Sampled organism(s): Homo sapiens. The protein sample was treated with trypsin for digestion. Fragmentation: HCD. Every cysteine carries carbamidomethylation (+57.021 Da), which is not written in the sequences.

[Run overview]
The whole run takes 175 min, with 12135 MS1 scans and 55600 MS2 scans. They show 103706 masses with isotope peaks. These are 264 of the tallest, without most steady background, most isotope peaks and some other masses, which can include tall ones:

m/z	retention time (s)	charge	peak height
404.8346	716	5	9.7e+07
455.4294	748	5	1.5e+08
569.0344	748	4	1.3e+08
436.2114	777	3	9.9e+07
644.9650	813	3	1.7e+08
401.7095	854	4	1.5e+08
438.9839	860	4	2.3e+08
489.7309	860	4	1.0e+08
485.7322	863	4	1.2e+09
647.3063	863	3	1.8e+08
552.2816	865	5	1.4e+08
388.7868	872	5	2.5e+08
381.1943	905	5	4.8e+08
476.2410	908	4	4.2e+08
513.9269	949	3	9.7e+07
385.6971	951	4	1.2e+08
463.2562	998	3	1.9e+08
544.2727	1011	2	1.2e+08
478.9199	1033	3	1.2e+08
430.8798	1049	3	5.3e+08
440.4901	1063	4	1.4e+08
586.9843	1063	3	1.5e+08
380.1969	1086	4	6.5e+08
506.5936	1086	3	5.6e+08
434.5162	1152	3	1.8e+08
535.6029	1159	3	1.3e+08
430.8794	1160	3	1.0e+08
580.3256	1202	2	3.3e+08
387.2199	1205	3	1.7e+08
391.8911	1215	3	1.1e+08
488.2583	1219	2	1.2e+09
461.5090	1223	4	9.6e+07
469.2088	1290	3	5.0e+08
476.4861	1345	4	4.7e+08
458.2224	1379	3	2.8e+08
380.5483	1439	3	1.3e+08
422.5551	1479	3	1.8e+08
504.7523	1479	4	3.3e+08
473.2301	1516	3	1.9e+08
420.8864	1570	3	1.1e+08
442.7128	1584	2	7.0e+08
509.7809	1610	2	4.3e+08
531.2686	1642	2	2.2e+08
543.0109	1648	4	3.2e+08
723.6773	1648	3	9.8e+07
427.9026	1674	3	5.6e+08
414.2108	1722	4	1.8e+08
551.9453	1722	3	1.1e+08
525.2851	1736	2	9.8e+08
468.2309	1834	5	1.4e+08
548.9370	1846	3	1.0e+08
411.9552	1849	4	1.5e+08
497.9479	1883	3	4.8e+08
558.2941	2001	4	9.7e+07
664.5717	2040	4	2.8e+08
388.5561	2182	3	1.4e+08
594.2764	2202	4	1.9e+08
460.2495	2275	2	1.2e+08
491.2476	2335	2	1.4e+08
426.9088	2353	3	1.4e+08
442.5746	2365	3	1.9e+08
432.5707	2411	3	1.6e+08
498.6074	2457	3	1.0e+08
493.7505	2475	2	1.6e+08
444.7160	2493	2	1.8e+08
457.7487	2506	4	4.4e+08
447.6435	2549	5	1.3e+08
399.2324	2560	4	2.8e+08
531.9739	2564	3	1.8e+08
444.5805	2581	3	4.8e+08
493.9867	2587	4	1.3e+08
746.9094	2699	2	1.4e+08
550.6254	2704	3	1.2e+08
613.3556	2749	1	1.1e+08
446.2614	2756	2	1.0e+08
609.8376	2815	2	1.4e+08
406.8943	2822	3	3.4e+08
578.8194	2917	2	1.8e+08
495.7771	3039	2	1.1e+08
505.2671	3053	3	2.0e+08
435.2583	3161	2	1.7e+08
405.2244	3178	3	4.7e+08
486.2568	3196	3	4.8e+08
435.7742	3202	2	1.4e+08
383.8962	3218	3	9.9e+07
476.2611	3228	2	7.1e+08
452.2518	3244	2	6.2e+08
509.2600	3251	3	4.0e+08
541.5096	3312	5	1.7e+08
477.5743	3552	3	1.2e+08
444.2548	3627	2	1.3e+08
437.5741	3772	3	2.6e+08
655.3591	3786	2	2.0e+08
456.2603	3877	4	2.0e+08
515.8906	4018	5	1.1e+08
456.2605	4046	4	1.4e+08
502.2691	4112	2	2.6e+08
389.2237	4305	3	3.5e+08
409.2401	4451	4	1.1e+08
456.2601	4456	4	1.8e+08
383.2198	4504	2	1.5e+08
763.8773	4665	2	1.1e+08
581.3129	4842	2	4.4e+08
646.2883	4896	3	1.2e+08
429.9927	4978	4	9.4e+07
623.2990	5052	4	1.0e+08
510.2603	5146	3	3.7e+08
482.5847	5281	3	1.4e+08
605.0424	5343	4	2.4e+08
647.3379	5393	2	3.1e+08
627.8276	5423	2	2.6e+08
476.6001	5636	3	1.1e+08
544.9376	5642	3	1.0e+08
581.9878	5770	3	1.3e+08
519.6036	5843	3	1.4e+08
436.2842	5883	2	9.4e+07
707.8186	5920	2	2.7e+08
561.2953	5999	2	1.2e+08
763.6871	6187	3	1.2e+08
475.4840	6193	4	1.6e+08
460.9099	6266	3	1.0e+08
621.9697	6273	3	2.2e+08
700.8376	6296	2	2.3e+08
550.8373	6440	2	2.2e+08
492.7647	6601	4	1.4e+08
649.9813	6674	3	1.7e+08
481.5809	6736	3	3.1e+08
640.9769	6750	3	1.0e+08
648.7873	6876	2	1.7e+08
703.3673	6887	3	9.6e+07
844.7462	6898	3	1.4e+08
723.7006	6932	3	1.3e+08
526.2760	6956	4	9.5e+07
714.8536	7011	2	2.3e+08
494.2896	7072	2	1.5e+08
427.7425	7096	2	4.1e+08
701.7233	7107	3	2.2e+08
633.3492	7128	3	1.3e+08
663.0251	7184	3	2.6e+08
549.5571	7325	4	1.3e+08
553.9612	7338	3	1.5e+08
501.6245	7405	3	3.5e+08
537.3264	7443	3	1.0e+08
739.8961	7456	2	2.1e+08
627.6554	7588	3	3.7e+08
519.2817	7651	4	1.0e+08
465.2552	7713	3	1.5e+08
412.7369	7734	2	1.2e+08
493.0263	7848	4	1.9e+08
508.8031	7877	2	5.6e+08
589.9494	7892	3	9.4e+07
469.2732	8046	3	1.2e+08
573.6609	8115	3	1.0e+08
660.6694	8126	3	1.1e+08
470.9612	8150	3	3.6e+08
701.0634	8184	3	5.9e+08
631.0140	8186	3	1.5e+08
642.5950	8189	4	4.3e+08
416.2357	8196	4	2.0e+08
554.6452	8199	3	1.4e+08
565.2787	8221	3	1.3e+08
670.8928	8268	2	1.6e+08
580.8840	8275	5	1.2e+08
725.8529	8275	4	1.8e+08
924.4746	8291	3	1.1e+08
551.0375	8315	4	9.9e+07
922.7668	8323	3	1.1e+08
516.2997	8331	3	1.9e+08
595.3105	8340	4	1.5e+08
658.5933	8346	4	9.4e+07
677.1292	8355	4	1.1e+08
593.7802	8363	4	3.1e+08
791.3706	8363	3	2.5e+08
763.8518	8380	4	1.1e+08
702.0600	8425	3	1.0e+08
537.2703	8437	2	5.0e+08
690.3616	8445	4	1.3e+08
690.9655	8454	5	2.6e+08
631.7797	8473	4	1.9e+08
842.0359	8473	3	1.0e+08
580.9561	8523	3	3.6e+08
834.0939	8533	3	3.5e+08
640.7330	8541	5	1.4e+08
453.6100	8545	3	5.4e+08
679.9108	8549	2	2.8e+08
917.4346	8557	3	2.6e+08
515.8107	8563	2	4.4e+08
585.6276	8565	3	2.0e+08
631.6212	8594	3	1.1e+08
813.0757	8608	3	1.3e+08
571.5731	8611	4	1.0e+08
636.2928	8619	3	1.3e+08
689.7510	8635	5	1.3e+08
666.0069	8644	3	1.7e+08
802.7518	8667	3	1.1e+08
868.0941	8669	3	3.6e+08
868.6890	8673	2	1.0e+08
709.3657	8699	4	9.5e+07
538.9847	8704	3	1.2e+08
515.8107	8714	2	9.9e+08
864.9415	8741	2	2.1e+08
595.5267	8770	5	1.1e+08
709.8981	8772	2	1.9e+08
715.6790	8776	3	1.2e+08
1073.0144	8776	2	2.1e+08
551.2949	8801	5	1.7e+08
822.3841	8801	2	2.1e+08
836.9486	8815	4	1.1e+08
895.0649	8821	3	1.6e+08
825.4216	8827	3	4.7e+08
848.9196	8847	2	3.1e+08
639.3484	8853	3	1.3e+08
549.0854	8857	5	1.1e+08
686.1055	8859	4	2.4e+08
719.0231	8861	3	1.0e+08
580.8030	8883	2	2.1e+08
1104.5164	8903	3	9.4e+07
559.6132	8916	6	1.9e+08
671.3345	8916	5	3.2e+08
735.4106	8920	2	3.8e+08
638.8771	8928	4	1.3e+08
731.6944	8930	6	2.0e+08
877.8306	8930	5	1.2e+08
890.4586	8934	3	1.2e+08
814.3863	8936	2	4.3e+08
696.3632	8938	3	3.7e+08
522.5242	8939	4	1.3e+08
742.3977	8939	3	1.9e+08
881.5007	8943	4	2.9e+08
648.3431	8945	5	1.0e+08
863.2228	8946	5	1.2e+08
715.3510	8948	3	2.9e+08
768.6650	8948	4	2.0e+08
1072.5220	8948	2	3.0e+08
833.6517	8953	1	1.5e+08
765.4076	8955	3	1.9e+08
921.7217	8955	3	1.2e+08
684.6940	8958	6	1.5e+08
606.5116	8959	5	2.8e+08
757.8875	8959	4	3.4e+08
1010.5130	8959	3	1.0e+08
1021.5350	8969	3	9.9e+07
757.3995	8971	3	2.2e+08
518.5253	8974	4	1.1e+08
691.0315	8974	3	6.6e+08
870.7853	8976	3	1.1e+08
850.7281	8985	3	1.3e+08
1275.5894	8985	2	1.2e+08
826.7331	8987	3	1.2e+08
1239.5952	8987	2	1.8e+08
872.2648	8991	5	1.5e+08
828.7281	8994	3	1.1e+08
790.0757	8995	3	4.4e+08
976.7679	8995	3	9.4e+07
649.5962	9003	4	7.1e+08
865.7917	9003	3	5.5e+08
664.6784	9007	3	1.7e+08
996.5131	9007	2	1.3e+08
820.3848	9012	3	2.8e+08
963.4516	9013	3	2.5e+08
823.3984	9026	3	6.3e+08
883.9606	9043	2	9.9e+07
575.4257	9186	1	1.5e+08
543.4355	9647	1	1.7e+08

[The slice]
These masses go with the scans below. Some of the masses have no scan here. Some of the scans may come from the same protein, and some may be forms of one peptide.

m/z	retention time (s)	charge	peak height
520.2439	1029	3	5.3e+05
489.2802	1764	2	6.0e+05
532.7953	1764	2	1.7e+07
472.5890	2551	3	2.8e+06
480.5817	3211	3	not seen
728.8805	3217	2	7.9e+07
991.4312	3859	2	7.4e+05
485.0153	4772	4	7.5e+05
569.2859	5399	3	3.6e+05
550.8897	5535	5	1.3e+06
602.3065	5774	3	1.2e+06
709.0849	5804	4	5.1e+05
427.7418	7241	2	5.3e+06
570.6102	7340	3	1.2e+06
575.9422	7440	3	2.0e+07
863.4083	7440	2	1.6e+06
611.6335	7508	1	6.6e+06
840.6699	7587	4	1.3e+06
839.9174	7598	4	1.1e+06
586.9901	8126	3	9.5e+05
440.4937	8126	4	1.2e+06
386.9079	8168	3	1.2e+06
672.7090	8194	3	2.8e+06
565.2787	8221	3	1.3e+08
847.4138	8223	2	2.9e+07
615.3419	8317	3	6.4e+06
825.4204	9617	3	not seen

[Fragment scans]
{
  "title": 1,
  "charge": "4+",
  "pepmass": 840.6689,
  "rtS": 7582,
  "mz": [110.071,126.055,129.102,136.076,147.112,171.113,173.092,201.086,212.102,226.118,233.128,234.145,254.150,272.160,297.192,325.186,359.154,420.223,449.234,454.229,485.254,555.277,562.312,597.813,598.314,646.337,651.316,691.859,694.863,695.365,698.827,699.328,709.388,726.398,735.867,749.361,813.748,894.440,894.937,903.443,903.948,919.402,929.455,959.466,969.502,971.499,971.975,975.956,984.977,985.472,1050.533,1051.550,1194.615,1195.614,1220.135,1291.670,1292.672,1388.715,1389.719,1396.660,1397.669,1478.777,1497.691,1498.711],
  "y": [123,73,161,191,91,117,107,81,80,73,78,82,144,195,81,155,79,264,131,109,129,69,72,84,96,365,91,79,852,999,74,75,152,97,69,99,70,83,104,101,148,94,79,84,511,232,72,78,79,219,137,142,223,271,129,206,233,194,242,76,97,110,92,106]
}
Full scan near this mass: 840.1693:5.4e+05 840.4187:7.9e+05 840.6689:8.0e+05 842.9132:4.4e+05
Top candidate: LGTAETGSSDPLGTRPQHYPPPQPYFITNSK as its M+3 isotope [80%] / LGTAETGSSDPLGTRPQ[+0.9840]HYPPPQPYFITNSK as its M+2 isotope [10%]
A deamidated peptide is hard to tell from a heavier isotope of the unmodified one.
From: Protein shisa-9 (SHISA9, B4DS77)
Fragment ions, assuming the first: y1 147.11, y2 234.15, y4 449.23, y5 562.31, y6 709.39, y8 969.50, y8++ 485.25, y10 1194.62, y10++ 597.81, y11 1291.67, y11++ 646.34, y12 1388.72, y12++ 694.86, b2 171.11, b3 272.16, b10 919.40, b18++ 903.44, b19++ 984.98, y1-H2O 129.10, y27-H2O++ 1498.71, b3-H2O 254.15, b4-H2O 325.19, b5-H2O 454.23, b6-H2O 555.28, b8-H2O 699.33, b18-H2O++ 894.44, b18-NH3++ 894.94, b19-H2O++ 975.96, internal TA 173.09, internal AE 201.09, internal PQ 226.12, internal GTAE 359.15, internal PPPQ 420.22, Imm-H 110.07, Imm-Y 136.08, y10++ iso1 598.31, y12++ iso1 695.37, b18++ iso1 903.95, b19++ iso1 985.47, y10 iso1 1195.61, y11 iso1 1292.67, y12 iso1 1389.72

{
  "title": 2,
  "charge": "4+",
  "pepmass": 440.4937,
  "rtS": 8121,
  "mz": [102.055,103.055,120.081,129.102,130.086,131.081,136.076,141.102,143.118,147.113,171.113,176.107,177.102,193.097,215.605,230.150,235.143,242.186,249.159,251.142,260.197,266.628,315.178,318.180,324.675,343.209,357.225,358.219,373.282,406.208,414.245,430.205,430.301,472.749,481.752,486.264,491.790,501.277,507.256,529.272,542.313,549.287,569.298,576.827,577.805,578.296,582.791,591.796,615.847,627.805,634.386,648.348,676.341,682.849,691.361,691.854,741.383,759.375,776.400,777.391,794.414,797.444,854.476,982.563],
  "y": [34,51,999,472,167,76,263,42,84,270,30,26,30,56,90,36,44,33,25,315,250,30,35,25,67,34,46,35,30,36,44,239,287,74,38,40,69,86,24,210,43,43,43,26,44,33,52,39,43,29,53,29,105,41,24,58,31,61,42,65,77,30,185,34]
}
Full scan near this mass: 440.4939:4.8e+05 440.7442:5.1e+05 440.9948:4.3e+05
Top candidate: SARDVFTKGYGFGLIK [99%]
From: Non-selective voltage-gated ion channel VDAC1 (VDAC1, P21796)
Fragment ions: y1 147.11, y2 260.20, y3 373.28, y4 430.30, y6 634.39, y7 797.44, y8 854.48, y9 982.56, y9++ 491.79, y10++ 542.31, y11++ 615.85, b3 315.18, b4 430.21, b4++ 215.61, b5 529.27, b6 676.34, b7 777.39, b9++ 481.75, b11++ 591.80, y1-H2O 129.10, y1-NH3 130.09, y2-H2O 242.19, b7-H2O 759.38, b9-H2O++ 472.75, b11-H2O++ 582.79, b14-H2O++ 741.38, a2 131.08, a5 501.28, a6 648.35, internal GL-CO 143.12, internal GL 171.11, internal TK 230.15, internal FGL 318.18, internal KGYG 406.21, Imm-F 120.08, Imm-Y 136.08

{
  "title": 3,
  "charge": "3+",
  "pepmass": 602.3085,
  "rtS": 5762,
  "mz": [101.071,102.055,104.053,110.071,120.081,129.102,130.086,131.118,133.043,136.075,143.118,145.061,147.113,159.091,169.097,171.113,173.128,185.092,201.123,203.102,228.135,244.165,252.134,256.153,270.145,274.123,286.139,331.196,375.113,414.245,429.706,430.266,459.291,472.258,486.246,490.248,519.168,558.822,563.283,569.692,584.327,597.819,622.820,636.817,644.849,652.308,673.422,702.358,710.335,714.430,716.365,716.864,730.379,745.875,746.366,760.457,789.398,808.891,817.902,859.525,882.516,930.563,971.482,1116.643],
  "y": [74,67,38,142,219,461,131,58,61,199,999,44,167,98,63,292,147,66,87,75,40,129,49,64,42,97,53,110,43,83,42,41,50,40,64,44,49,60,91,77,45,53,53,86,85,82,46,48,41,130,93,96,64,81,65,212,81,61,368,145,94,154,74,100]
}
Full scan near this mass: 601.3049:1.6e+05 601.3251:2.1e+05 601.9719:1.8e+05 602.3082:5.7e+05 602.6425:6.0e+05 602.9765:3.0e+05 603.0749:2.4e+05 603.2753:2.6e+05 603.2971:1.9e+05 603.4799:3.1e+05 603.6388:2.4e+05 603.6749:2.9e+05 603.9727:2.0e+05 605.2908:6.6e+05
Top candidate: AVGSSDGDWAVSTLKSPK [99%]
From: Protein shisa-9 (SHISA9, B4DS77)
Fragment ions: y1 147.11, y2 244.17, y3 331.20, y4 459.29, y6 673.42, y7 760.46, y8 859.53, y8++ 430.27, y9 930.56, y10 1116.64, y10++ 558.82, y12++ 644.85, y13++ 702.36, y14++ 745.88, y15++ 789.40, y16++ 817.90, b2 171.11, b3 228.14, y1-H2O 129.10, y1-NH3 130.09, y16-H2O++ 808.89, a2 143.12, internal GS 145.06, internal SP 185.09, internal SDGD 375.11, Imm-W 159.09

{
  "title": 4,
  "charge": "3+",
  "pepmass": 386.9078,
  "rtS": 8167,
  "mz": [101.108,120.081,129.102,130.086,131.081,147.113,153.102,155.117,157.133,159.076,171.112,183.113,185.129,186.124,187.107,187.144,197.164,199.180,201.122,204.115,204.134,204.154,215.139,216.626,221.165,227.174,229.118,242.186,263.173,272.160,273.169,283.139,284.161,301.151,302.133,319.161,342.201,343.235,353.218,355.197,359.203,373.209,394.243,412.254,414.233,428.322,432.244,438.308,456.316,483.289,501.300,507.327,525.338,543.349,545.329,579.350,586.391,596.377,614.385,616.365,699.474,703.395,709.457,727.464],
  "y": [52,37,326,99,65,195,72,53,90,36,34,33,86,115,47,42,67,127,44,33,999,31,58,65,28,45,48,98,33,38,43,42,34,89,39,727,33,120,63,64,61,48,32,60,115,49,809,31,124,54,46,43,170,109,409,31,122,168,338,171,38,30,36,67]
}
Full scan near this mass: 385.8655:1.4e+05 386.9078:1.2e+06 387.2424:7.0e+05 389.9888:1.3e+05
Top candidate: KLTLSALIDGK [50%] / KLTLSALLDGK [50%]
The sequence fits with Ile and with Leu.
From: Non-selective voltage-gated ion channel VDAC1 (VDAC1, P21796) (or a close relative)
Fragment ions, assuming the first: y1 147.11, y2 204.13, y3 319.16, y4 432.24, y4++ 216.63, y5 545.33, y5++ 273.17, y6 616.37, y7 703.40, b2 242.19, b3 343.24, b4 456.32, b5 543.35, b6 614.39, b7 727.46, y1-H2O 129.10, y1-NH3 130.09, y2-H2O 186.12, y2-NH3 187.11, y3-H2O 301.15, y3-NH3 302.13, y4-H2O 414.23, b4-H2O 438.31, b5-H2O 525.34, b5-H2O++ 263.17, b6-H2O 596.38, b7-H2O 709.46, a1 101.11, a4 428.32, a6 586.39, a7 699.47, internal SA-CO 131.08, internal AL-CO 157.13, internal SA 159.08, internal LS-H2O 183.11, internal AL 185.13, internal LT-CO 187.14, internal LI-CO 199.18, internal LS 201.12, internal LT 215.14, internal LI 227.17, internal ID 229.12, internal LSA 272.16, internal LID 342.20, internal TLSA 373.21

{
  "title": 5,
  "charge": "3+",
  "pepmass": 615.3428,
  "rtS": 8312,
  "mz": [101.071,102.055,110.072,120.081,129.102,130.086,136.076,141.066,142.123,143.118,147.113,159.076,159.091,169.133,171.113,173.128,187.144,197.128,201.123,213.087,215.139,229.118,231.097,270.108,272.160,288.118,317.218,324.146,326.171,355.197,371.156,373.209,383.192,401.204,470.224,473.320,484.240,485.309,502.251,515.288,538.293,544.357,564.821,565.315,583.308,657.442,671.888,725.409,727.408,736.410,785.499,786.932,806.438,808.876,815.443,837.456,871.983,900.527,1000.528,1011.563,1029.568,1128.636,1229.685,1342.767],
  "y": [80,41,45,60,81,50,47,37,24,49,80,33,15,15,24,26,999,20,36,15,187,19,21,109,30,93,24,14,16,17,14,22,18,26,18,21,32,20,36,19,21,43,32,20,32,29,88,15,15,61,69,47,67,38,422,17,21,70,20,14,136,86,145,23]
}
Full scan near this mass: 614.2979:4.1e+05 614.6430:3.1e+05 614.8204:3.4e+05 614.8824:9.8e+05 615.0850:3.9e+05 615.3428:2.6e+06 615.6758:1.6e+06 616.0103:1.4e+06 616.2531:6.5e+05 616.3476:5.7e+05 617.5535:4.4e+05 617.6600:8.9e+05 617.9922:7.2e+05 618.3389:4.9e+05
Top candidate: TLGTEITVEDQLARGLK [99%]
From: Non-selective voltage-gated ion channel VDAC1 (VDAC1, P21796)
Fragment ions: y1 147.11, y3 317.22, y4 473.32, y5 544.36, y6 657.44, y7 785.50, y8 900.53, y9 1029.57, y9++ 515.29, y10 1128.64, y10++ 564.82, y11 1229.69, y12 1342.77, y12++ 671.89, y13++ 736.41, y14++ 786.93, y16++ 871.98, b2 215.14, b3 272.16, b4 373.21, b5 502.25, b8 815.44, y1-H2O 129.10, y1-NH3 130.09, y9-H2O 1011.56, y13-H2O++ 727.41, y15-H2O++ 806.44, b2-H2O 197.13, b4-H2O 355.20, b5-H2O 484.24, a2 187.14, internal GT-H2O 141.07, internal LG-CO 143.12, internal GT 159.08, internal LG 171.11, internal TV-CO 173.13, internal TV 201.12, internal TE-H2O 213.09, internal VE 229.12, internal TE 231.10, internal GTE-H2O 270.11, internal GTE 288.12, internal LGTE 401.20, Imm-Q 101.07, Imm-E 102.06

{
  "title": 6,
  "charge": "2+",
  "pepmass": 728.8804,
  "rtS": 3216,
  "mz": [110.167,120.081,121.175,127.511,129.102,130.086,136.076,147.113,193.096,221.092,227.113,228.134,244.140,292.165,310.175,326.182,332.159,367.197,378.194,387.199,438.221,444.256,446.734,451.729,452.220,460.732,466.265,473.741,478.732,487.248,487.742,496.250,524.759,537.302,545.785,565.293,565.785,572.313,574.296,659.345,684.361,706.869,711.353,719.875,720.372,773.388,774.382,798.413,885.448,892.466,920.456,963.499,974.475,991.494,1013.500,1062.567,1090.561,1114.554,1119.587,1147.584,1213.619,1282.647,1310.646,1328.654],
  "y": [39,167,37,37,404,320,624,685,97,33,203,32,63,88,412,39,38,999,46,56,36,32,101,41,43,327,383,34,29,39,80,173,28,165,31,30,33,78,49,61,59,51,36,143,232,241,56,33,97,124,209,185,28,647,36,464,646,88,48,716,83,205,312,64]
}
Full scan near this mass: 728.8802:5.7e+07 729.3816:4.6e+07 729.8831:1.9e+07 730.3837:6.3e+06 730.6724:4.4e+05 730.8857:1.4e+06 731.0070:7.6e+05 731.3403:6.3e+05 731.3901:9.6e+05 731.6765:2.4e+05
Top candidate: SRVTQSNFAVGYK [99%]
From: Non-selective voltage-gated ion channel VDAC1 (VDAC1, P21796)
Fragment ions: y1 147.11, y2 310.18, y3 367.20, y4 466.27, y5 537.30, y7 798.41, y8 885.45, y9 1013.50, y10 1114.55, y11 1213.62, b2 244.14, b4 444.26, b5 572.31, b6 659.35, b7 773.39, b7++ 387.20, b8 920.46, b8++ 460.73, b9 991.49, b9++ 496.25, b10 1090.56, b10++ 545.79, b11 1147.58, b11++ 574.30, b12 1310.65, y1-H2O 129.10, y1-NH3 130.09, y2-H2O 292.17, b2-NH3 227.11, b3-NH3 326.18, b7-H2O++ 378.19, b8-H2O++ 451.73, b8-NH3++ 452.22, b9-NH3 974.48, b9-H2O++ 487.25, b9-NH3++ 487.74, b11-H2O++ 565.29, b11-NH3++ 565.79, a8 892.47, a9 963.50, a10 1062.57, a11 1119.59, a12 1282.65, parent-H2O++ 719.88, parent-NH3++ 720.37, internal GY-CO 193.10, internal GY 221.09, internal AVG 228.13, Imm-F 120.08, Imm-Y 136.08

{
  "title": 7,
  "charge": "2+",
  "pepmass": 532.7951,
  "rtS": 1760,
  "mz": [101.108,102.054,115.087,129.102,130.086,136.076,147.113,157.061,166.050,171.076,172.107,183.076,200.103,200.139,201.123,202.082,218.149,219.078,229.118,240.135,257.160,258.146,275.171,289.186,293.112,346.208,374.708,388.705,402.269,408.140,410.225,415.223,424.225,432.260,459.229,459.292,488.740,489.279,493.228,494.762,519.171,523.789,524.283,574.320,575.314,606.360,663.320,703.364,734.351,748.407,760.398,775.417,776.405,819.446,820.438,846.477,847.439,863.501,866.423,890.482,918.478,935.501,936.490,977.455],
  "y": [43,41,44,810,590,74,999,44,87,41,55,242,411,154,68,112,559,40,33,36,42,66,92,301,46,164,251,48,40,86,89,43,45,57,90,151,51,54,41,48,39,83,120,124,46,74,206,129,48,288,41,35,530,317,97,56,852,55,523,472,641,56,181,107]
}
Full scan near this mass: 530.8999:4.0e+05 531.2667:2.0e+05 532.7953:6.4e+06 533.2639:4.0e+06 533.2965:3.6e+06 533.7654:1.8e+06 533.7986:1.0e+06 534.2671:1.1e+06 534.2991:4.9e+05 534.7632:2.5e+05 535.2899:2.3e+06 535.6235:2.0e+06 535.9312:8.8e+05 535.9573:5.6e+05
Top candidate: SNTRFGIAAK [99%]
From: Non-selective voltage-gated ion channel VDAC1 (VDAC1, P21796)
Fragment ions: y1 147.11, y2 218.15, y3 289.19, y4 402.27, y5 459.29, y6 606.36, y8 863.50, y8++ 432.26, y9++ 489.28, b2 202.08, b4 459.23, b6 663.32, b7 776.41, b7++ 388.71, b8 847.44, b8++ 424.23, b9 918.48, y1-H2O 129.10, y1-NH3 130.09, y2-H2O 200.14, y2-NH3 201.12, y8-NH3 846.48, b8-H2O++ 415.22, a7 748.41, a8 819.45, a9 890.48, parent-H2O++ 523.79, parent-NH3++ 524.28, Imm-K 101.11

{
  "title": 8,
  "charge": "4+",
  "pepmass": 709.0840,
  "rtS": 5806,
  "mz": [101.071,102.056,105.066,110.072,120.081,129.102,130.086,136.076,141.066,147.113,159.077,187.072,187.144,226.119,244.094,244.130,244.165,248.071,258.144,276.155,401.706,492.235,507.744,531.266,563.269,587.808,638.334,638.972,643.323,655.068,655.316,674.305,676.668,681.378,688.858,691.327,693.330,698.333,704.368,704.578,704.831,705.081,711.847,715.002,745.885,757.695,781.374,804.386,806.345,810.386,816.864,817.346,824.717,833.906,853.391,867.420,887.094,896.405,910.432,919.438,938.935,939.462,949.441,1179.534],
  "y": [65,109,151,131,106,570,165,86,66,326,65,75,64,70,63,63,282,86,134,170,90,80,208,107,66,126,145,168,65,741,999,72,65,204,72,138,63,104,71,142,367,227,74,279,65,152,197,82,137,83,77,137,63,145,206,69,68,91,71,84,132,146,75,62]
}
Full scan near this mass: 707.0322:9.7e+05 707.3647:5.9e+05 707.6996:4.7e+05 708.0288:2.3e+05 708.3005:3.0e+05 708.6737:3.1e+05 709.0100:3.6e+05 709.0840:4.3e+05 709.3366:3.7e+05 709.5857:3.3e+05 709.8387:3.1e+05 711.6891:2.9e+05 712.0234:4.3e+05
Top candidate: TDCRLRPDIRAMENGEIDQASEEK [90%]
From: Oxysterol-binding protein-related protein 1 (OSBPL1A, Q9BXW6)
Fragment ions: y1 147.11, y2 276.16, y4 492.24, y5 563.27, y6 691.33, y7 806.35, y8 919.44, y16++ 910.43, y22++++ 655.07, b6++ 401.71, b8++ 507.74, b16+++ 638.97, b17+++ 676.67, b18+++ 715.00, b19+++ 757.70, b20+++ 781.37, b21+++ 810.39, b22+++ 853.39, b23+++ 896.41, y1-H2O 129.10, y1-NH3 130.09, y2-H2O 258.14, y6-NH3 674.31, b16-NH3++ 949.44, parent-H2O++++ 704.58, parent-NH3++++ 704.83, Imm-Q 101.07, Imm-E 102.06, y22++++ iso1 655.32, parent-NH3++++ iso1 705.08

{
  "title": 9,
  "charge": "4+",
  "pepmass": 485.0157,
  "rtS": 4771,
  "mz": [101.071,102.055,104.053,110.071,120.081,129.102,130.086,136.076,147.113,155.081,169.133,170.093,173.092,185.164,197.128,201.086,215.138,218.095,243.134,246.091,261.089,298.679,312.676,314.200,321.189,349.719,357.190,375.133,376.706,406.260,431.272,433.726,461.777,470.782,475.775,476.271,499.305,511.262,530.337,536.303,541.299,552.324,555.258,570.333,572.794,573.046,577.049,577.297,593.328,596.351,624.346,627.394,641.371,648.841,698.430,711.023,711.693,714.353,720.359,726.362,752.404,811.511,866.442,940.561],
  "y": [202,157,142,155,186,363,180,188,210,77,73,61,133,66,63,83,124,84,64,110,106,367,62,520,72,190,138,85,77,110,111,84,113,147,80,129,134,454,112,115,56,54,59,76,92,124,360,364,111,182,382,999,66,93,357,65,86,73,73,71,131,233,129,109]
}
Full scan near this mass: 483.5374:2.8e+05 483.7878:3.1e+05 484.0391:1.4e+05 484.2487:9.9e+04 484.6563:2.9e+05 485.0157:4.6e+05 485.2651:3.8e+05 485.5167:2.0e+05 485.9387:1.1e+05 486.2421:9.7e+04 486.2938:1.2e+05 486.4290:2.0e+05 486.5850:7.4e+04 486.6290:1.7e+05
Top candidate: AERPGLQNMELAPVQRK [99%]
From: LLGL scribble cell polarity complex component 2 (LLGL2, Q6P1M3)
Fragment ions: y1 147.11, y3 431.27, y4 530.34, y5 627.39, y5++ 314.20, y6 698.43, y6++ 349.72, y7 811.51, y7++ 406.26, y8 940.56, y8++ 470.78, y9++ 536.30, y10++ 593.33, b2 201.09, b3 357.19, b5 511.26, b6 624.35, b6++ 312.68, b7 752.40, b7++ 376.71, b8 866.44, b8++ 433.73, y1-H2O 129.10, y1-NH3 130.09, y8-H2O++ 461.78, y11-NH3++ 648.84, b3-H2O++ 170.09, b10-NH3++ 555.26, a2 173.09, a6 596.35, internal PG 155.08, internal PV-CO 169.13, internal PV 197.13, internal EL-CO 215.14, internal NM-CO 218.10, internal EL 243.13, internal NM 246.09, internal ME 261.09, internal NME 375.13, Imm-Q 101.07, Imm-E 102.06, Imm-M 104.05

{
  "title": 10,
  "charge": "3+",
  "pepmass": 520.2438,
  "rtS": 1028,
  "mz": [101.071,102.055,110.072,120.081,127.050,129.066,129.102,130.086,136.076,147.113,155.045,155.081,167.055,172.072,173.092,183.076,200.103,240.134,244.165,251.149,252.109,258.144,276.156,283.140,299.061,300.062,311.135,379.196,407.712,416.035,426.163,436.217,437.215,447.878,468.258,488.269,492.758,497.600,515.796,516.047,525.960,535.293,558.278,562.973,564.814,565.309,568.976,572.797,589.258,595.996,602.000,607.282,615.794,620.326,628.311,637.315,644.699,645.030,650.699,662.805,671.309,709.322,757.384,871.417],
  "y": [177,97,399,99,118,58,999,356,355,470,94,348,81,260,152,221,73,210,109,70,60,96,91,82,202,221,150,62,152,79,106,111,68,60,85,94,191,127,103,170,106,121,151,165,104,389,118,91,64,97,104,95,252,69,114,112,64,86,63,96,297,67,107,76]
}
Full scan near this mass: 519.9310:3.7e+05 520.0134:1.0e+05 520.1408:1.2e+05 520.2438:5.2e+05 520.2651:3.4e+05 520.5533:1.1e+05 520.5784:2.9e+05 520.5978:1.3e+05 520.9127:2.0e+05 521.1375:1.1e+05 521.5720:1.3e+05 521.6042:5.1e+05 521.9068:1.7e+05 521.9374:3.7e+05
Top candidate: EAQDMLNHSEKEK [99%]
From: Rho-associated protein kinase 1 (ROCK1, Q13464)
Fragment ions: y1 147.11, y2 276.16, y5 620.33, y6 757.38, y6++ 379.20, y7++ 436.22, y8++ 492.76, y9++ 558.28, y10++ 615.79, y1-H2O 129.10, y1-NH3 130.09, y2-H2O 258.14, y10-NH3++ 607.28, y11-NH3++ 671.31, b2-H2O 183.08, b3-H2O 311.14, b4-H2O 426.16, a1 102.06, a2 173.09, Imm-Q 101.07, Imm-H 110.07

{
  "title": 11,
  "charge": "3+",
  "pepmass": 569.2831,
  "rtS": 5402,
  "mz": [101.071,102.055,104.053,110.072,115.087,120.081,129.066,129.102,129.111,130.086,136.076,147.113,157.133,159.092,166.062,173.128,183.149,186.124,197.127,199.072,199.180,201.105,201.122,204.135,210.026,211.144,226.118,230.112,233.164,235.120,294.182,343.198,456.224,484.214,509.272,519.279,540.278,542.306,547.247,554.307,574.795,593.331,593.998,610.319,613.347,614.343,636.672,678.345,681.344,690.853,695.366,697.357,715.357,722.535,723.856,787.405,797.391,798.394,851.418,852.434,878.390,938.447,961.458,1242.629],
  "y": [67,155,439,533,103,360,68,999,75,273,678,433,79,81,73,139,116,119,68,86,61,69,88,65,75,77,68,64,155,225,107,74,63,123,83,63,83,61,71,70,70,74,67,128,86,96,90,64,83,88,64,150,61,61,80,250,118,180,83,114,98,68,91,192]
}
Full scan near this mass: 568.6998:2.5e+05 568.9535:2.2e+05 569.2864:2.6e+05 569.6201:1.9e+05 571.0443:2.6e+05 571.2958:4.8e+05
Top candidate: MPPHPLAYTSTTNFK as its M+1 isotope [99%]
From: Protein shisa-9 (SHISA9, B4DS77)
Fragment ions: y1 147.11, y2 294.18, y4 509.27, y5 610.32, y6 697.36, y7 798.39, y8 961.46, y11 1242.63, y14++ 787.41, y1-H2O 129.10, y1-NH3 130.09, y12-H2O++ 681.34, a2 201.11, internal PL-CO 183.15, internal PL 211.14, internal PH 235.12, internal PPHPL 542.31, internal PPHPLA 613.35, Imm-M 104.05, Imm-H 110.07, Imm-F 120.08, Imm-Y 136.08

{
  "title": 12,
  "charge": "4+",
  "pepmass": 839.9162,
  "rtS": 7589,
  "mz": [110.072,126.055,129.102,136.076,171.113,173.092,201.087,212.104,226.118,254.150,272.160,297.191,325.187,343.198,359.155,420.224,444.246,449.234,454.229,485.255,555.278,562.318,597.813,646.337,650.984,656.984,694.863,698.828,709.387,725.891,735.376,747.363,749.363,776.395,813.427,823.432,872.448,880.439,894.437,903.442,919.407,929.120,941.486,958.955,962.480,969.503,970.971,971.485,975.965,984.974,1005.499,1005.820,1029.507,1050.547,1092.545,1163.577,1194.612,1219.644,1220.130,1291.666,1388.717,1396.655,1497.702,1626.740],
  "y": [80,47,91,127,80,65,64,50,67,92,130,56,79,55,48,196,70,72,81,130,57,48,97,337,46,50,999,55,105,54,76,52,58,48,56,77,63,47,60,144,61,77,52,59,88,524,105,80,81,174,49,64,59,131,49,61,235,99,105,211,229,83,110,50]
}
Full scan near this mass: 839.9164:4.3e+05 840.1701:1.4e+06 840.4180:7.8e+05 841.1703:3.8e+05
Top candidate: LGTAETGSSDPLGTRPQHYPPPQPYFITNSK [90%]
From: Protein shisa-9 (SHISA9, B4DS77)
Fragment ions: y4 449.23, y5 562.32, y6 709.39, y7 872.45, y8 969.50, y8++ 485.26, y10 1194.61, y10++ 597.81, y11 1291.67, y11++ 646.34, y12 1388.72, y12++ 694.86, y13++ 776.40, y21++ 1219.64, y21+++ 813.43, y26+++ 962.48, y27+++ 1005.50, b2 171.11, b3 272.16, b4 343.20, b10 919.41, b18++ 903.44, b19++ 984.97, b19+++ 656.98, y1-H2O 129.10, b3-H2O 254.15, b4-H2O 325.19, b5-H2O 454.23, b6-H2O 555.28, b18-H2O++ 894.44, b19-H2O++ 975.97, internal TA 173.09, internal AE 201.09, internal PQ 226.12, internal GTAE 359.16, internal PPPQ 420.22, Imm-H 110.07, Imm-Y 136.08

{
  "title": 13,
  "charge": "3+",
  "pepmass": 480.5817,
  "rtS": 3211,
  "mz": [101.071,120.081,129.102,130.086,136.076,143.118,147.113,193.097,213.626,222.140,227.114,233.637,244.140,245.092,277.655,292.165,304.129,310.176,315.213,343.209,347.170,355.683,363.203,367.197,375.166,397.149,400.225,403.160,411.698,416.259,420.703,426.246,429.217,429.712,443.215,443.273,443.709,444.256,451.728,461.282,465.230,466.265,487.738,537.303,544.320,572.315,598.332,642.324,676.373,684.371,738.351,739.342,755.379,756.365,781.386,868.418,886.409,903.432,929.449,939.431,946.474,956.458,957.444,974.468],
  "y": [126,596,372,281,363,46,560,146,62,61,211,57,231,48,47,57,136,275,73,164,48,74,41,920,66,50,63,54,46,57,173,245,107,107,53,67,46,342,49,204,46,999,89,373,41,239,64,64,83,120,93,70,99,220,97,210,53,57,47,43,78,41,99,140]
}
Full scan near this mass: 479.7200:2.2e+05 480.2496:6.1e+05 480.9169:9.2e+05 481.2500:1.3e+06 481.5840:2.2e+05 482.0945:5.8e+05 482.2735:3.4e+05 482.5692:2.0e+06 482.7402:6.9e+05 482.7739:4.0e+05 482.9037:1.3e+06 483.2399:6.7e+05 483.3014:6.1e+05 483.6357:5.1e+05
Relative to scan 6, the neutral mass is about 17.02 Da lighter. The peaks in common include scan 6's b2, b4, b5, y1, y2, y3, y4 and y5. Moved by the same mass, divided by the ion's charge: that scan's b7 to 756.37, b8 to 903.43, b9 to 974.47, b9++ to 487.74, y7 to 781.39.
Top candidate: SRVTQSN[-17.0265]FAVGYK [70%]
From: Non-selective voltage-gated ion channel VDAC1 (VDAC1, P21796), if the peptide is right
Fragment ions: y1 147.11, y2 310.18, y3 367.20, y4 466.27, y4++ 233.64, y5 537.30, y6 684.37, y7 781.39, y8 868.42, b2 244.14, b3 343.21, b4 444.26, b5 572.32, b7 756.37, b8 903.43, b9 974.47, b9++ 487.74, y1-H2O 129.10, y1-NH3 130.09, y2-H2O 292.17, b2-NH3 227.11, b4-H2O 426.25, b4-H2O++ 213.63, b5-H2O++ 277.66, b6-NH3 642.32, b7-H2O 738.35, b7-NH3 739.34, b8-NH3 886.41, b8-H2O++ 443.22, b8-NH3++ 443.71, b9-H2O 956.46, b9-NH3 957.44, a3 315.21, a4 416.26, a5 544.32, a9 946.47, internal N[-17.0265]F 245.09, internal SN[-17.0265]FA 403.16, Imm-Q 101.07, Imm-F 120.08, Imm-Y 136.08

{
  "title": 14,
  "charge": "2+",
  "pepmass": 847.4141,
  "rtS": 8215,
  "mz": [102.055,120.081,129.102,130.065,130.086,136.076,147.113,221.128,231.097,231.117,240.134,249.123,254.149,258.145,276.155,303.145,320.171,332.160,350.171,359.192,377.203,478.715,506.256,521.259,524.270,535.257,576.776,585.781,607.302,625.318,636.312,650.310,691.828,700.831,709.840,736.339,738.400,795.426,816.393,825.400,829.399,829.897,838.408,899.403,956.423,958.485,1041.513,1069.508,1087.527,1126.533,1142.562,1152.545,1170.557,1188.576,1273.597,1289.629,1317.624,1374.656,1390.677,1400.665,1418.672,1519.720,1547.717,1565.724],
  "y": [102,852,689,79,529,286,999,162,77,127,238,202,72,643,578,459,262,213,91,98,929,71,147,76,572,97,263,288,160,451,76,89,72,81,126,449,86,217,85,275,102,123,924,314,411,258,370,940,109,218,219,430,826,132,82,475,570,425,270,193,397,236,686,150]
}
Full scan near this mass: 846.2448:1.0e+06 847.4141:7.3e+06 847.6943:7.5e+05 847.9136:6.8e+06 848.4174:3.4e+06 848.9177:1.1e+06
Top candidate: YRWTEYGLTFTEK [99%]
From: Non-selective voltage-gated ion channel VDAC1 (VDAC1, P21796)
Fragment ions: y1 147.11, y2 276.16, y3 377.20, y4 524.27, y5 625.32, y6 738.40, y7 795.43, y8 958.49, y9 1087.53, y10 1188.58, y11 1374.66, b2 320.17, b4 607.30, b5 736.34, b6 899.40, b7 956.42, b7++ 478.72, b8 1069.51, b8++ 535.26, b9 1170.56, b9++ 585.78, b10 1317.62, b11 1418.67, b11++ 709.84, b12 1547.72, y1-H2O 129.10, y1-NH3 130.09, y2-H2O 258.15, y3-H2O 359.19, b2-NH3 303.15, b9-H2O 1152.55, b9-H2O++ 576.78, b10-H2O++ 650.31, b11-H2O 1400.67, b11-H2O++ 700.83, a8 1041.51, a9 1142.56, a10 1289.63, a11 1390.68, a12 1519.72, parent-H2O++ 838.41, internal TF-CO 221.13, internal TE 231.10, internal TF 249.12, internal TFT-H2O 332.16, internal TFT 350.17, Imm-E 102.06, Imm-F 120.08, Imm-Y 136.08

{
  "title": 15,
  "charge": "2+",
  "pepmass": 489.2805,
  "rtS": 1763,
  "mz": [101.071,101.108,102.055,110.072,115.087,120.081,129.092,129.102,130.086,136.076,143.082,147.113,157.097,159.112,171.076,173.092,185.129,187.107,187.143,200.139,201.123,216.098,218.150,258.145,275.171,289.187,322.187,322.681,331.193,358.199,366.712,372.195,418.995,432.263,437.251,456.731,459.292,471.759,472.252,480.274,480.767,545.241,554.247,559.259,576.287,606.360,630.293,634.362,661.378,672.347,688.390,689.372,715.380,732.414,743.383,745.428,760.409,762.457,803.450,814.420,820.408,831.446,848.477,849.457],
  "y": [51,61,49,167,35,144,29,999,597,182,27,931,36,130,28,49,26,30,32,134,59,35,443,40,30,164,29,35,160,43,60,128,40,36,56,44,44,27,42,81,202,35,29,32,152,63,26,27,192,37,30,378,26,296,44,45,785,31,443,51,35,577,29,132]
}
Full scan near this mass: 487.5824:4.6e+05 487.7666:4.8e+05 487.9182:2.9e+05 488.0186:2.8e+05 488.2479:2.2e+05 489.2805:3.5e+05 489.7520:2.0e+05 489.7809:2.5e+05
Relative to scan 7, this peptide measures about 87.03 Da lighter. The two peak together, so the shorter may have broken off the longer in the ion source. Shared peaks include scan 7's y1, y2, y3, y5, y6 and y8++. Moved by the same mass: that scan's b4 to 372.20 (b3 here), b6 to 576.29 (b5 here), b7 to 689.37 (b6 here), b8 to 760.41 (b7 here), b9 to 831.45 (b8 here).
Top candidate: NTRFGIAAK [99%]
From: Non-selective voltage-gated ion channel VDAC1 (VDAC1, P21796) (or a close relative)
Fragment ions: y1 147.11, y2 218.15, y3 289.19, y5 459.29, y6 606.36, y7 762.46, y8++ 432.26, b2 216.10, b3 372.20, b5 576.29, b6 689.37, b7 760.41, b8 831.45, y1-H2O 129.10, y1-NH3 130.09, y2-H2O 200.14, y2-NH3 201.12, y7-NH3 745.43, b5-NH3 559.26, b6-NH3 672.35, b7-NH3 743.38, b8-NH3 814.42, a6 661.38, a7 732.41, a8 803.45, parent-H2O++ 480.27, parent-NH3++ 480.77, internal AA-CO 115.09, internal AA 143.08, internal IA 185.13, Imm-K 101.11, Imm-F 120.08

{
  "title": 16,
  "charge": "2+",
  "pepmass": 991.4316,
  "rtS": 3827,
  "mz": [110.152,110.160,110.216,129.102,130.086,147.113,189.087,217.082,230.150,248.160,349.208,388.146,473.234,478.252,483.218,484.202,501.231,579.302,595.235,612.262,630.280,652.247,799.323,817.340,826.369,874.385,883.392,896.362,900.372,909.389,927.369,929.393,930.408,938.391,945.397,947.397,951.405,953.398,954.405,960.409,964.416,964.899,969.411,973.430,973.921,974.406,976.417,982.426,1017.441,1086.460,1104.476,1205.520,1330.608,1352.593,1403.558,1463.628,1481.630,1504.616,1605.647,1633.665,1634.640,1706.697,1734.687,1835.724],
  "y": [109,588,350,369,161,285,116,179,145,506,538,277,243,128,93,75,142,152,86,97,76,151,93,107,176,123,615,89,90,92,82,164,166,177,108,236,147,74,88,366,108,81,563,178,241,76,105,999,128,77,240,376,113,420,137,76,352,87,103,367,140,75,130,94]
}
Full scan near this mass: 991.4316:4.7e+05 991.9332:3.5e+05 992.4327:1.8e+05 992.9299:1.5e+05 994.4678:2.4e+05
Top candidate: unknown

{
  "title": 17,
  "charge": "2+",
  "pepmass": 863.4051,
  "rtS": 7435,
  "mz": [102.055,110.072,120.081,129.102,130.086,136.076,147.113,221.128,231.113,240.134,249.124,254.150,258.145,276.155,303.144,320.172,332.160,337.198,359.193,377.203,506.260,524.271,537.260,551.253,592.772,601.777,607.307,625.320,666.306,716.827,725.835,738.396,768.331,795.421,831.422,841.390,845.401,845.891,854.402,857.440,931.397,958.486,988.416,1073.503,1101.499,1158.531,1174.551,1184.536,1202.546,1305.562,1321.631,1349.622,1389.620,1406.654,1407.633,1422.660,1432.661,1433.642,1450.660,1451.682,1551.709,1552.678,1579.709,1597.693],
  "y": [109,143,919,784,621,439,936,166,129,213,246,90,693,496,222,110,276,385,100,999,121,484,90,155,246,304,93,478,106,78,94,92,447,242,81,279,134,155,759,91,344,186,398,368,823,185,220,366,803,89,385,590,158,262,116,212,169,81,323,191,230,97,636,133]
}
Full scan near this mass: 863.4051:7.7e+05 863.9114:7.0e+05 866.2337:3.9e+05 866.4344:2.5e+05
Relative to scan 14, the neutral mass is about 31.98 Da heavier. The peaks in common include that scan's y1, y2, y3, y4, y5, y6, y7 and y8. Moved by the same mass, divided by the ion's charge: that scan's b5 to 768.33, b6 to 931.40, b7 to 988.42, b8 to 1101.50, b8++ to 551.25.
Top candidate: YRW[+31.9898]TEYGLTFTEK [90%]
From: Non-selective voltage-gated ion channel VDAC1 (VDAC1, P21796)
Fragment ions: y1 147.11, y2 276.16, y3 377.20, y4 524.27, y5 625.32, y6 738.40, y7 795.42, y8 958.49, y11 1406.65, b2 320.17, b5 768.33, b6 931.40, b7 988.42, b8 1101.50, b8++ 551.25, b9 1202.55, b9++ 601.78, b10 1349.62, b11 1450.66, b11++ 725.84, b12 1579.71, y1-H2O 129.10, y1-NH3 130.09, y2-H2O 258.15, y3-H2O 359.19, y4-H2O 506.26, y5-H2O 607.31, y11-NH3 1389.62, b2-NH3 303.14, b9-H2O 1184.54, b9-H2O++ 592.77, b10-H2O++ 666.31, b11-H2O 1432.66, b11-NH3 1433.64, b11-H2O++ 716.83, a8 1073.50, a9 1174.55, a11 1422.66, a12 1551.71, parent-H2O++ 854.40, internal TF-CO 221.13, internal TF-H2O 231.11, internal TF 249.12, Imm-E 102.06, Imm-F 120.08, Imm-Y 136.08

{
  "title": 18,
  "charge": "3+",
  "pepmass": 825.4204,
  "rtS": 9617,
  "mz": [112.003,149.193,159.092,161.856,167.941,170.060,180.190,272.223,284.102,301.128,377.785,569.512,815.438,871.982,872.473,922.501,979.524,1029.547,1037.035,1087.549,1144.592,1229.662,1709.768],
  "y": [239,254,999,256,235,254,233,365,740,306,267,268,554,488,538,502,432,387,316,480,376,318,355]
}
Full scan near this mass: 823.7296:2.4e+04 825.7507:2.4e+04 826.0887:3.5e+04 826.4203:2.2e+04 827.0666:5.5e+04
Relative to scan 5, the neutral mass is about 630.23 Da heavier. Recurring here: scan 5's y9, y11 and y16++.
Top candidate: WNTDNTLGTEITVEDQLARGLK [90%]
From: Non-selective voltage-gated ion channel VDAC1 (VDAC1, P21796)
Fragment ions: y9 1029.55, y11 1229.66, y15++ 815.44, y16++ 871.98, y17++ 922.50, y18++ 979.52, y19++ 1037.04, y20++ 1087.55, y21++ 1144.59, b2 301.13, b2-NH3 284.10, Imm-W 159.09

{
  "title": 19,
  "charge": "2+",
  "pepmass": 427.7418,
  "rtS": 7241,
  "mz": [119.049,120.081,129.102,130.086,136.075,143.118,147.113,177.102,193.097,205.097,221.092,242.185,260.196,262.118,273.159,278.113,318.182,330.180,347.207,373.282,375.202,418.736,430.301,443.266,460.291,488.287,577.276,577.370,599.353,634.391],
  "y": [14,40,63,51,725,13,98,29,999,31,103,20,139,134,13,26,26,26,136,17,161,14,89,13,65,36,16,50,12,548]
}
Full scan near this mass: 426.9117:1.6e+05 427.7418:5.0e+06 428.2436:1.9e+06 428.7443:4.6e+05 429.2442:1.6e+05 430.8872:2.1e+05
Compared with scan 2, this peptide measures about 904.48 Da lighter. Shared peaks include that scan's y1, y2, y3, y4 and y6.
Top candidate: GYGFGLIK [99%]
From: Non-selective voltage-gated ion channel VDAC1 (VDAC1, P21796)
Fragment ions: y1 147.11, y2 260.20, y3 373.28, y4 430.30, y5 577.37, y6 634.39, b2 221.09, b3 278.11, y1-H2O 129.10, y1-NH3 130.09, y2-H2O 242.19, b6-H2O 577.28, a2 193.10, parent-H2O++ 418.74, internal GF-CO 177.10, internal GF 205.10, internal GFG 262.12, internal FGL 318.18, internal GFGL 375.20, Imm-F 120.08, Imm-Y 136.08

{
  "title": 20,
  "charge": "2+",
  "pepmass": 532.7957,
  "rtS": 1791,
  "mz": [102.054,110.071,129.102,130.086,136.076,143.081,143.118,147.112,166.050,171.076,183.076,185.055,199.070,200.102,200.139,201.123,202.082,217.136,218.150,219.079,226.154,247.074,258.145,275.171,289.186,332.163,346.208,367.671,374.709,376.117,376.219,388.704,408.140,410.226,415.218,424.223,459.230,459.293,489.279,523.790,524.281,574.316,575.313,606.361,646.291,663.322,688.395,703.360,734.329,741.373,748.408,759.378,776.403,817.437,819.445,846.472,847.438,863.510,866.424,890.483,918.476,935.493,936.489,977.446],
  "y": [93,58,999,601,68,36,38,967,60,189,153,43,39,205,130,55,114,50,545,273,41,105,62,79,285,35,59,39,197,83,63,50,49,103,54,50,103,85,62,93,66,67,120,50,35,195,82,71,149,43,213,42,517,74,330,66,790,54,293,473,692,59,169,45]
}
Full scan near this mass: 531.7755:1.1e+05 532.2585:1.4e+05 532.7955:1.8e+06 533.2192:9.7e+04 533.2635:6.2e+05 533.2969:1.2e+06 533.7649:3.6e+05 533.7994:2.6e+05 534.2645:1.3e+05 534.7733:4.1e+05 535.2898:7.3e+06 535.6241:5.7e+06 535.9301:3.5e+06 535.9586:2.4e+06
The same precursor as scan 7. Shared peaks include scan 7's b9, y1, y2, y3, y5, y6, y8 and y9++.
Top candidate: SNTRFGIAAK [99%]
From: Non-selective voltage-gated ion channel VDAC1 (VDAC1, P21796)
Fragment ions: y1 147.11, y2 218.15, y3 289.19, y5 459.29, y6 606.36, y8 863.51, y9++ 489.28, b2 202.08, b4 459.23, b6 663.32, b6++ 332.16, b7 776.40, b7++ 388.70, b8 847.44, b8++ 424.22, b9 918.48, y1-H2O 129.10, y1-NH3 130.09, y2-H2O 200.14, y2-NH3 201.12, b2-NH3 185.06, b6-NH3 646.29, b7-NH3 759.38, b8-H2O++ 415.22, a7 748.41, a8 819.45, a9 890.48, parent-H2O++ 523.79, parent-NH3++ 524.28, internal AA 143.08

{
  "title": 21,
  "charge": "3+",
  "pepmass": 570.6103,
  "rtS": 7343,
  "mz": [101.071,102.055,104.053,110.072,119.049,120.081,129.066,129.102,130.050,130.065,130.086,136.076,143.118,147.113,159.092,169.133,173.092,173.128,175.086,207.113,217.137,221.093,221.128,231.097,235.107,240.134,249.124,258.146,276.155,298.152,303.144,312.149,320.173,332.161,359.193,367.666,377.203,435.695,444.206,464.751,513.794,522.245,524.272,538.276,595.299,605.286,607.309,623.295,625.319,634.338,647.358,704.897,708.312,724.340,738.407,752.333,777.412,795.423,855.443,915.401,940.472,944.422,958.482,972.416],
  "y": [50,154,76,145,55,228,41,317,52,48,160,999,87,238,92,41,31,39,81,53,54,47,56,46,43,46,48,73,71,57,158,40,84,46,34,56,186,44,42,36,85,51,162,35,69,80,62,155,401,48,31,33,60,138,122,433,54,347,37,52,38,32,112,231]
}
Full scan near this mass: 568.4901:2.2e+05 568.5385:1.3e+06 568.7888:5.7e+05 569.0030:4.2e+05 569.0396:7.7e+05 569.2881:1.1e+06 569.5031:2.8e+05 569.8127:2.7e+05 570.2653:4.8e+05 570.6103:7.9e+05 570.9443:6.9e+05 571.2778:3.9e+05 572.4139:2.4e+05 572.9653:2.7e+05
Compared with scan 14, the neutral mass is about 16.00 Da heavier. The peaks in common include scan 14's y1, y2, y3, y4, y5, y6, y7 and y8. Shifted by that mass: that scan's b4 to 623.30, b5 to 752.33, b6 to 915.40, b7 to 972.42.
Top candidate: YRW[+15.9949]TEYGLTFTEK [90%]
From: Non-selective voltage-gated ion channel VDAC1 (VDAC1, P21796)
Fragment ions: y1 147.11, y2 276.16, y3 377.20, y4 524.27, y5 625.32, y6 738.41, y7 795.42, y8 958.48, b2 320.17, b3 522.25, b4 623.30, b4++ 312.15, b5 752.33, b6 915.40, b7 972.42, y1-H2O 129.10, y1-NH3 130.09, y2-H2O 258.15, y3-H2O 359.19, y5-H2O 607.31, y7-H2O 777.41, y8-H2O 940.47, b2-NH3 303.14, b4-H2O 605.29, b5-H2O++ 367.67, a4 595.30, a5 724.34, a7 944.42, internal YG 221.09, internal TF-CO 221.13, internal TE 231.10, internal TF 249.12, Imm-E 102.06, Imm-F 120.08, Imm-Y 136.08, Imm-W 159.09

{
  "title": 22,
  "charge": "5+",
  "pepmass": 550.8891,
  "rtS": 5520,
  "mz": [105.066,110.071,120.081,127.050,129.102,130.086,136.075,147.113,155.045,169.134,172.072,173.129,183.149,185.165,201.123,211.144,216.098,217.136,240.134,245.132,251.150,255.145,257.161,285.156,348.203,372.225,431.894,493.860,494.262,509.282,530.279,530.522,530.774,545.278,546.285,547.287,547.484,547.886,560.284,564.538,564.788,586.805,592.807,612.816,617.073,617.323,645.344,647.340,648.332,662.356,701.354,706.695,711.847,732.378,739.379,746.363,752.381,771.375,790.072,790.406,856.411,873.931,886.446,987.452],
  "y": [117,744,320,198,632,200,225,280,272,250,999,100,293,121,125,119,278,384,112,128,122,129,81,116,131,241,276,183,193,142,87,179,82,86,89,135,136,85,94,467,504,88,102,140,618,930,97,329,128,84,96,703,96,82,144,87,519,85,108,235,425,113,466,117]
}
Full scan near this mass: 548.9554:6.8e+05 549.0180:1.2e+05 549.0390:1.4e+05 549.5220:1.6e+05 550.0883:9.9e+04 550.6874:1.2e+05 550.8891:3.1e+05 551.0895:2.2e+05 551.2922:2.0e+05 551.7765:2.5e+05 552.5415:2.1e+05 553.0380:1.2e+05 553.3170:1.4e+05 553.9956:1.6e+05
Top candidate: GNLPLHPVRVEDEPRAFSPEHGPAK as its M+1 isotope [90%]
From: Protein shisa-9 (SHISA9, B4DS77)
Fragment ions: y1 147.11, y4 372.23, y5 509.28, y5++ 255.15, y12++ 647.34, y12+++ 431.89, y19+++ 706.70, y20+++ 752.38, y21+++ 790.07, y22^5 493.86, b2 172.07, b3 285.16, y1-H2O 129.10, y1-NH3 130.09, y2-NH3 201.12, b2-NH3 155.05, a3 257.16, parent-NH3^5 547.29, internal PLH 348.20, Imm-H 110.07, Imm-F 120.08, parent-NH3^5 iso1 547.48, y21+++ iso1 790.41

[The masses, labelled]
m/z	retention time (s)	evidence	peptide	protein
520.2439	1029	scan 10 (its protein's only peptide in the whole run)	EAQDMLNHSEKEK	ROCK1 (rests on one peptide)
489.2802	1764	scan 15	NTRFGIAAK	VDAC1 (or a close relative)
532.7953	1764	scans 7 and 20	SNTRFGIAAK	VDAC1
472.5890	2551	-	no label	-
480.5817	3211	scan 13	SRVTQSN[-17.0265]FAVGYK (uncertain)	VDAC1, if the peptide is right
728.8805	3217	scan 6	SRVTQSNFAVGYK	VDAC1
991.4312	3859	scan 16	no label	-
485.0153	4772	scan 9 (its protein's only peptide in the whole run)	AERPGLQNMELAPVQRK	LLGL2 (rests on one peptide)
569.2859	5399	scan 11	MPPHPLAYTSTTNFK as its M+1 isotope	SHISA9
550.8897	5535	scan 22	GNLPLHPVRVEDEPRAFSPEHGPAK as its M+1 isotope	SHISA9
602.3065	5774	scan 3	AVGSSDGDWAVSTLKSPK	SHISA9
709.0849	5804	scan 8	TDCRLRPDIRAMENGEIDQASEEK	OSBPL1A
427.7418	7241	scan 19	GYGFGLIK	VDAC1
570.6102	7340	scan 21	YRW[+15.9949]TEYGLTFTEK	VDAC1
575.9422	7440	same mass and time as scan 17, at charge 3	YRW[+31.9898]TEYGLTFTEK	VDAC1
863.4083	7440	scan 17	YRW[+31.9898]TEYGLTFTEK	VDAC1
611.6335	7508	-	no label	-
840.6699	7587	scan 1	LGTAETGSSDPLGTRPQHYPPPQPYFITNSK as its M+3 isotope (uncertain)	SHISA9
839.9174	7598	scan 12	LGTAETGSSDPLGTRPQHYPPPQPYFITNSK	SHISA9
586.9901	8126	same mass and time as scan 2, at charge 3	SARDVFTKGYGFGLIK	VDAC1
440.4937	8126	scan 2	SARDVFTKGYGFGLIK	VDAC1
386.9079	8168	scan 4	KLTLSALIDGK (I or L uncertain)	VDAC1 (or a close relative)
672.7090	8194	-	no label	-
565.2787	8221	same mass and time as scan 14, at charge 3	YRWTEYGLTFTEK	VDAC1
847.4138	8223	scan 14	YRWTEYGLTFTEK	VDAC1
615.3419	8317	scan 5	TLGTEITVEDQLARGLK	VDAC1
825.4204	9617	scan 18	WNTDNTLGTEITVEDQLARGLK	VDAC1

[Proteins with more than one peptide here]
- Scans 1, 3, 11, 12 and 22: 4 peptides of Protein shisa-9 (SHISA9, B4DS77). These scans cover residues 281-298, 320-344, 355-369 and 389-419 of its 424 residues.
- Scans 2, 4, 5, 6, 7, 14, 15, 17, 18, 19, 20 and 21: 9 peptides of Non-selective voltage-gated ion channel VDAC1 (VDAC1, P21796). These scans cover residues 13-28, 62-96, 162-174, 215-224 and 256-266 of its 283 residues. 2 of the peptides could also come from a close relative. Scan 13 may belong here too.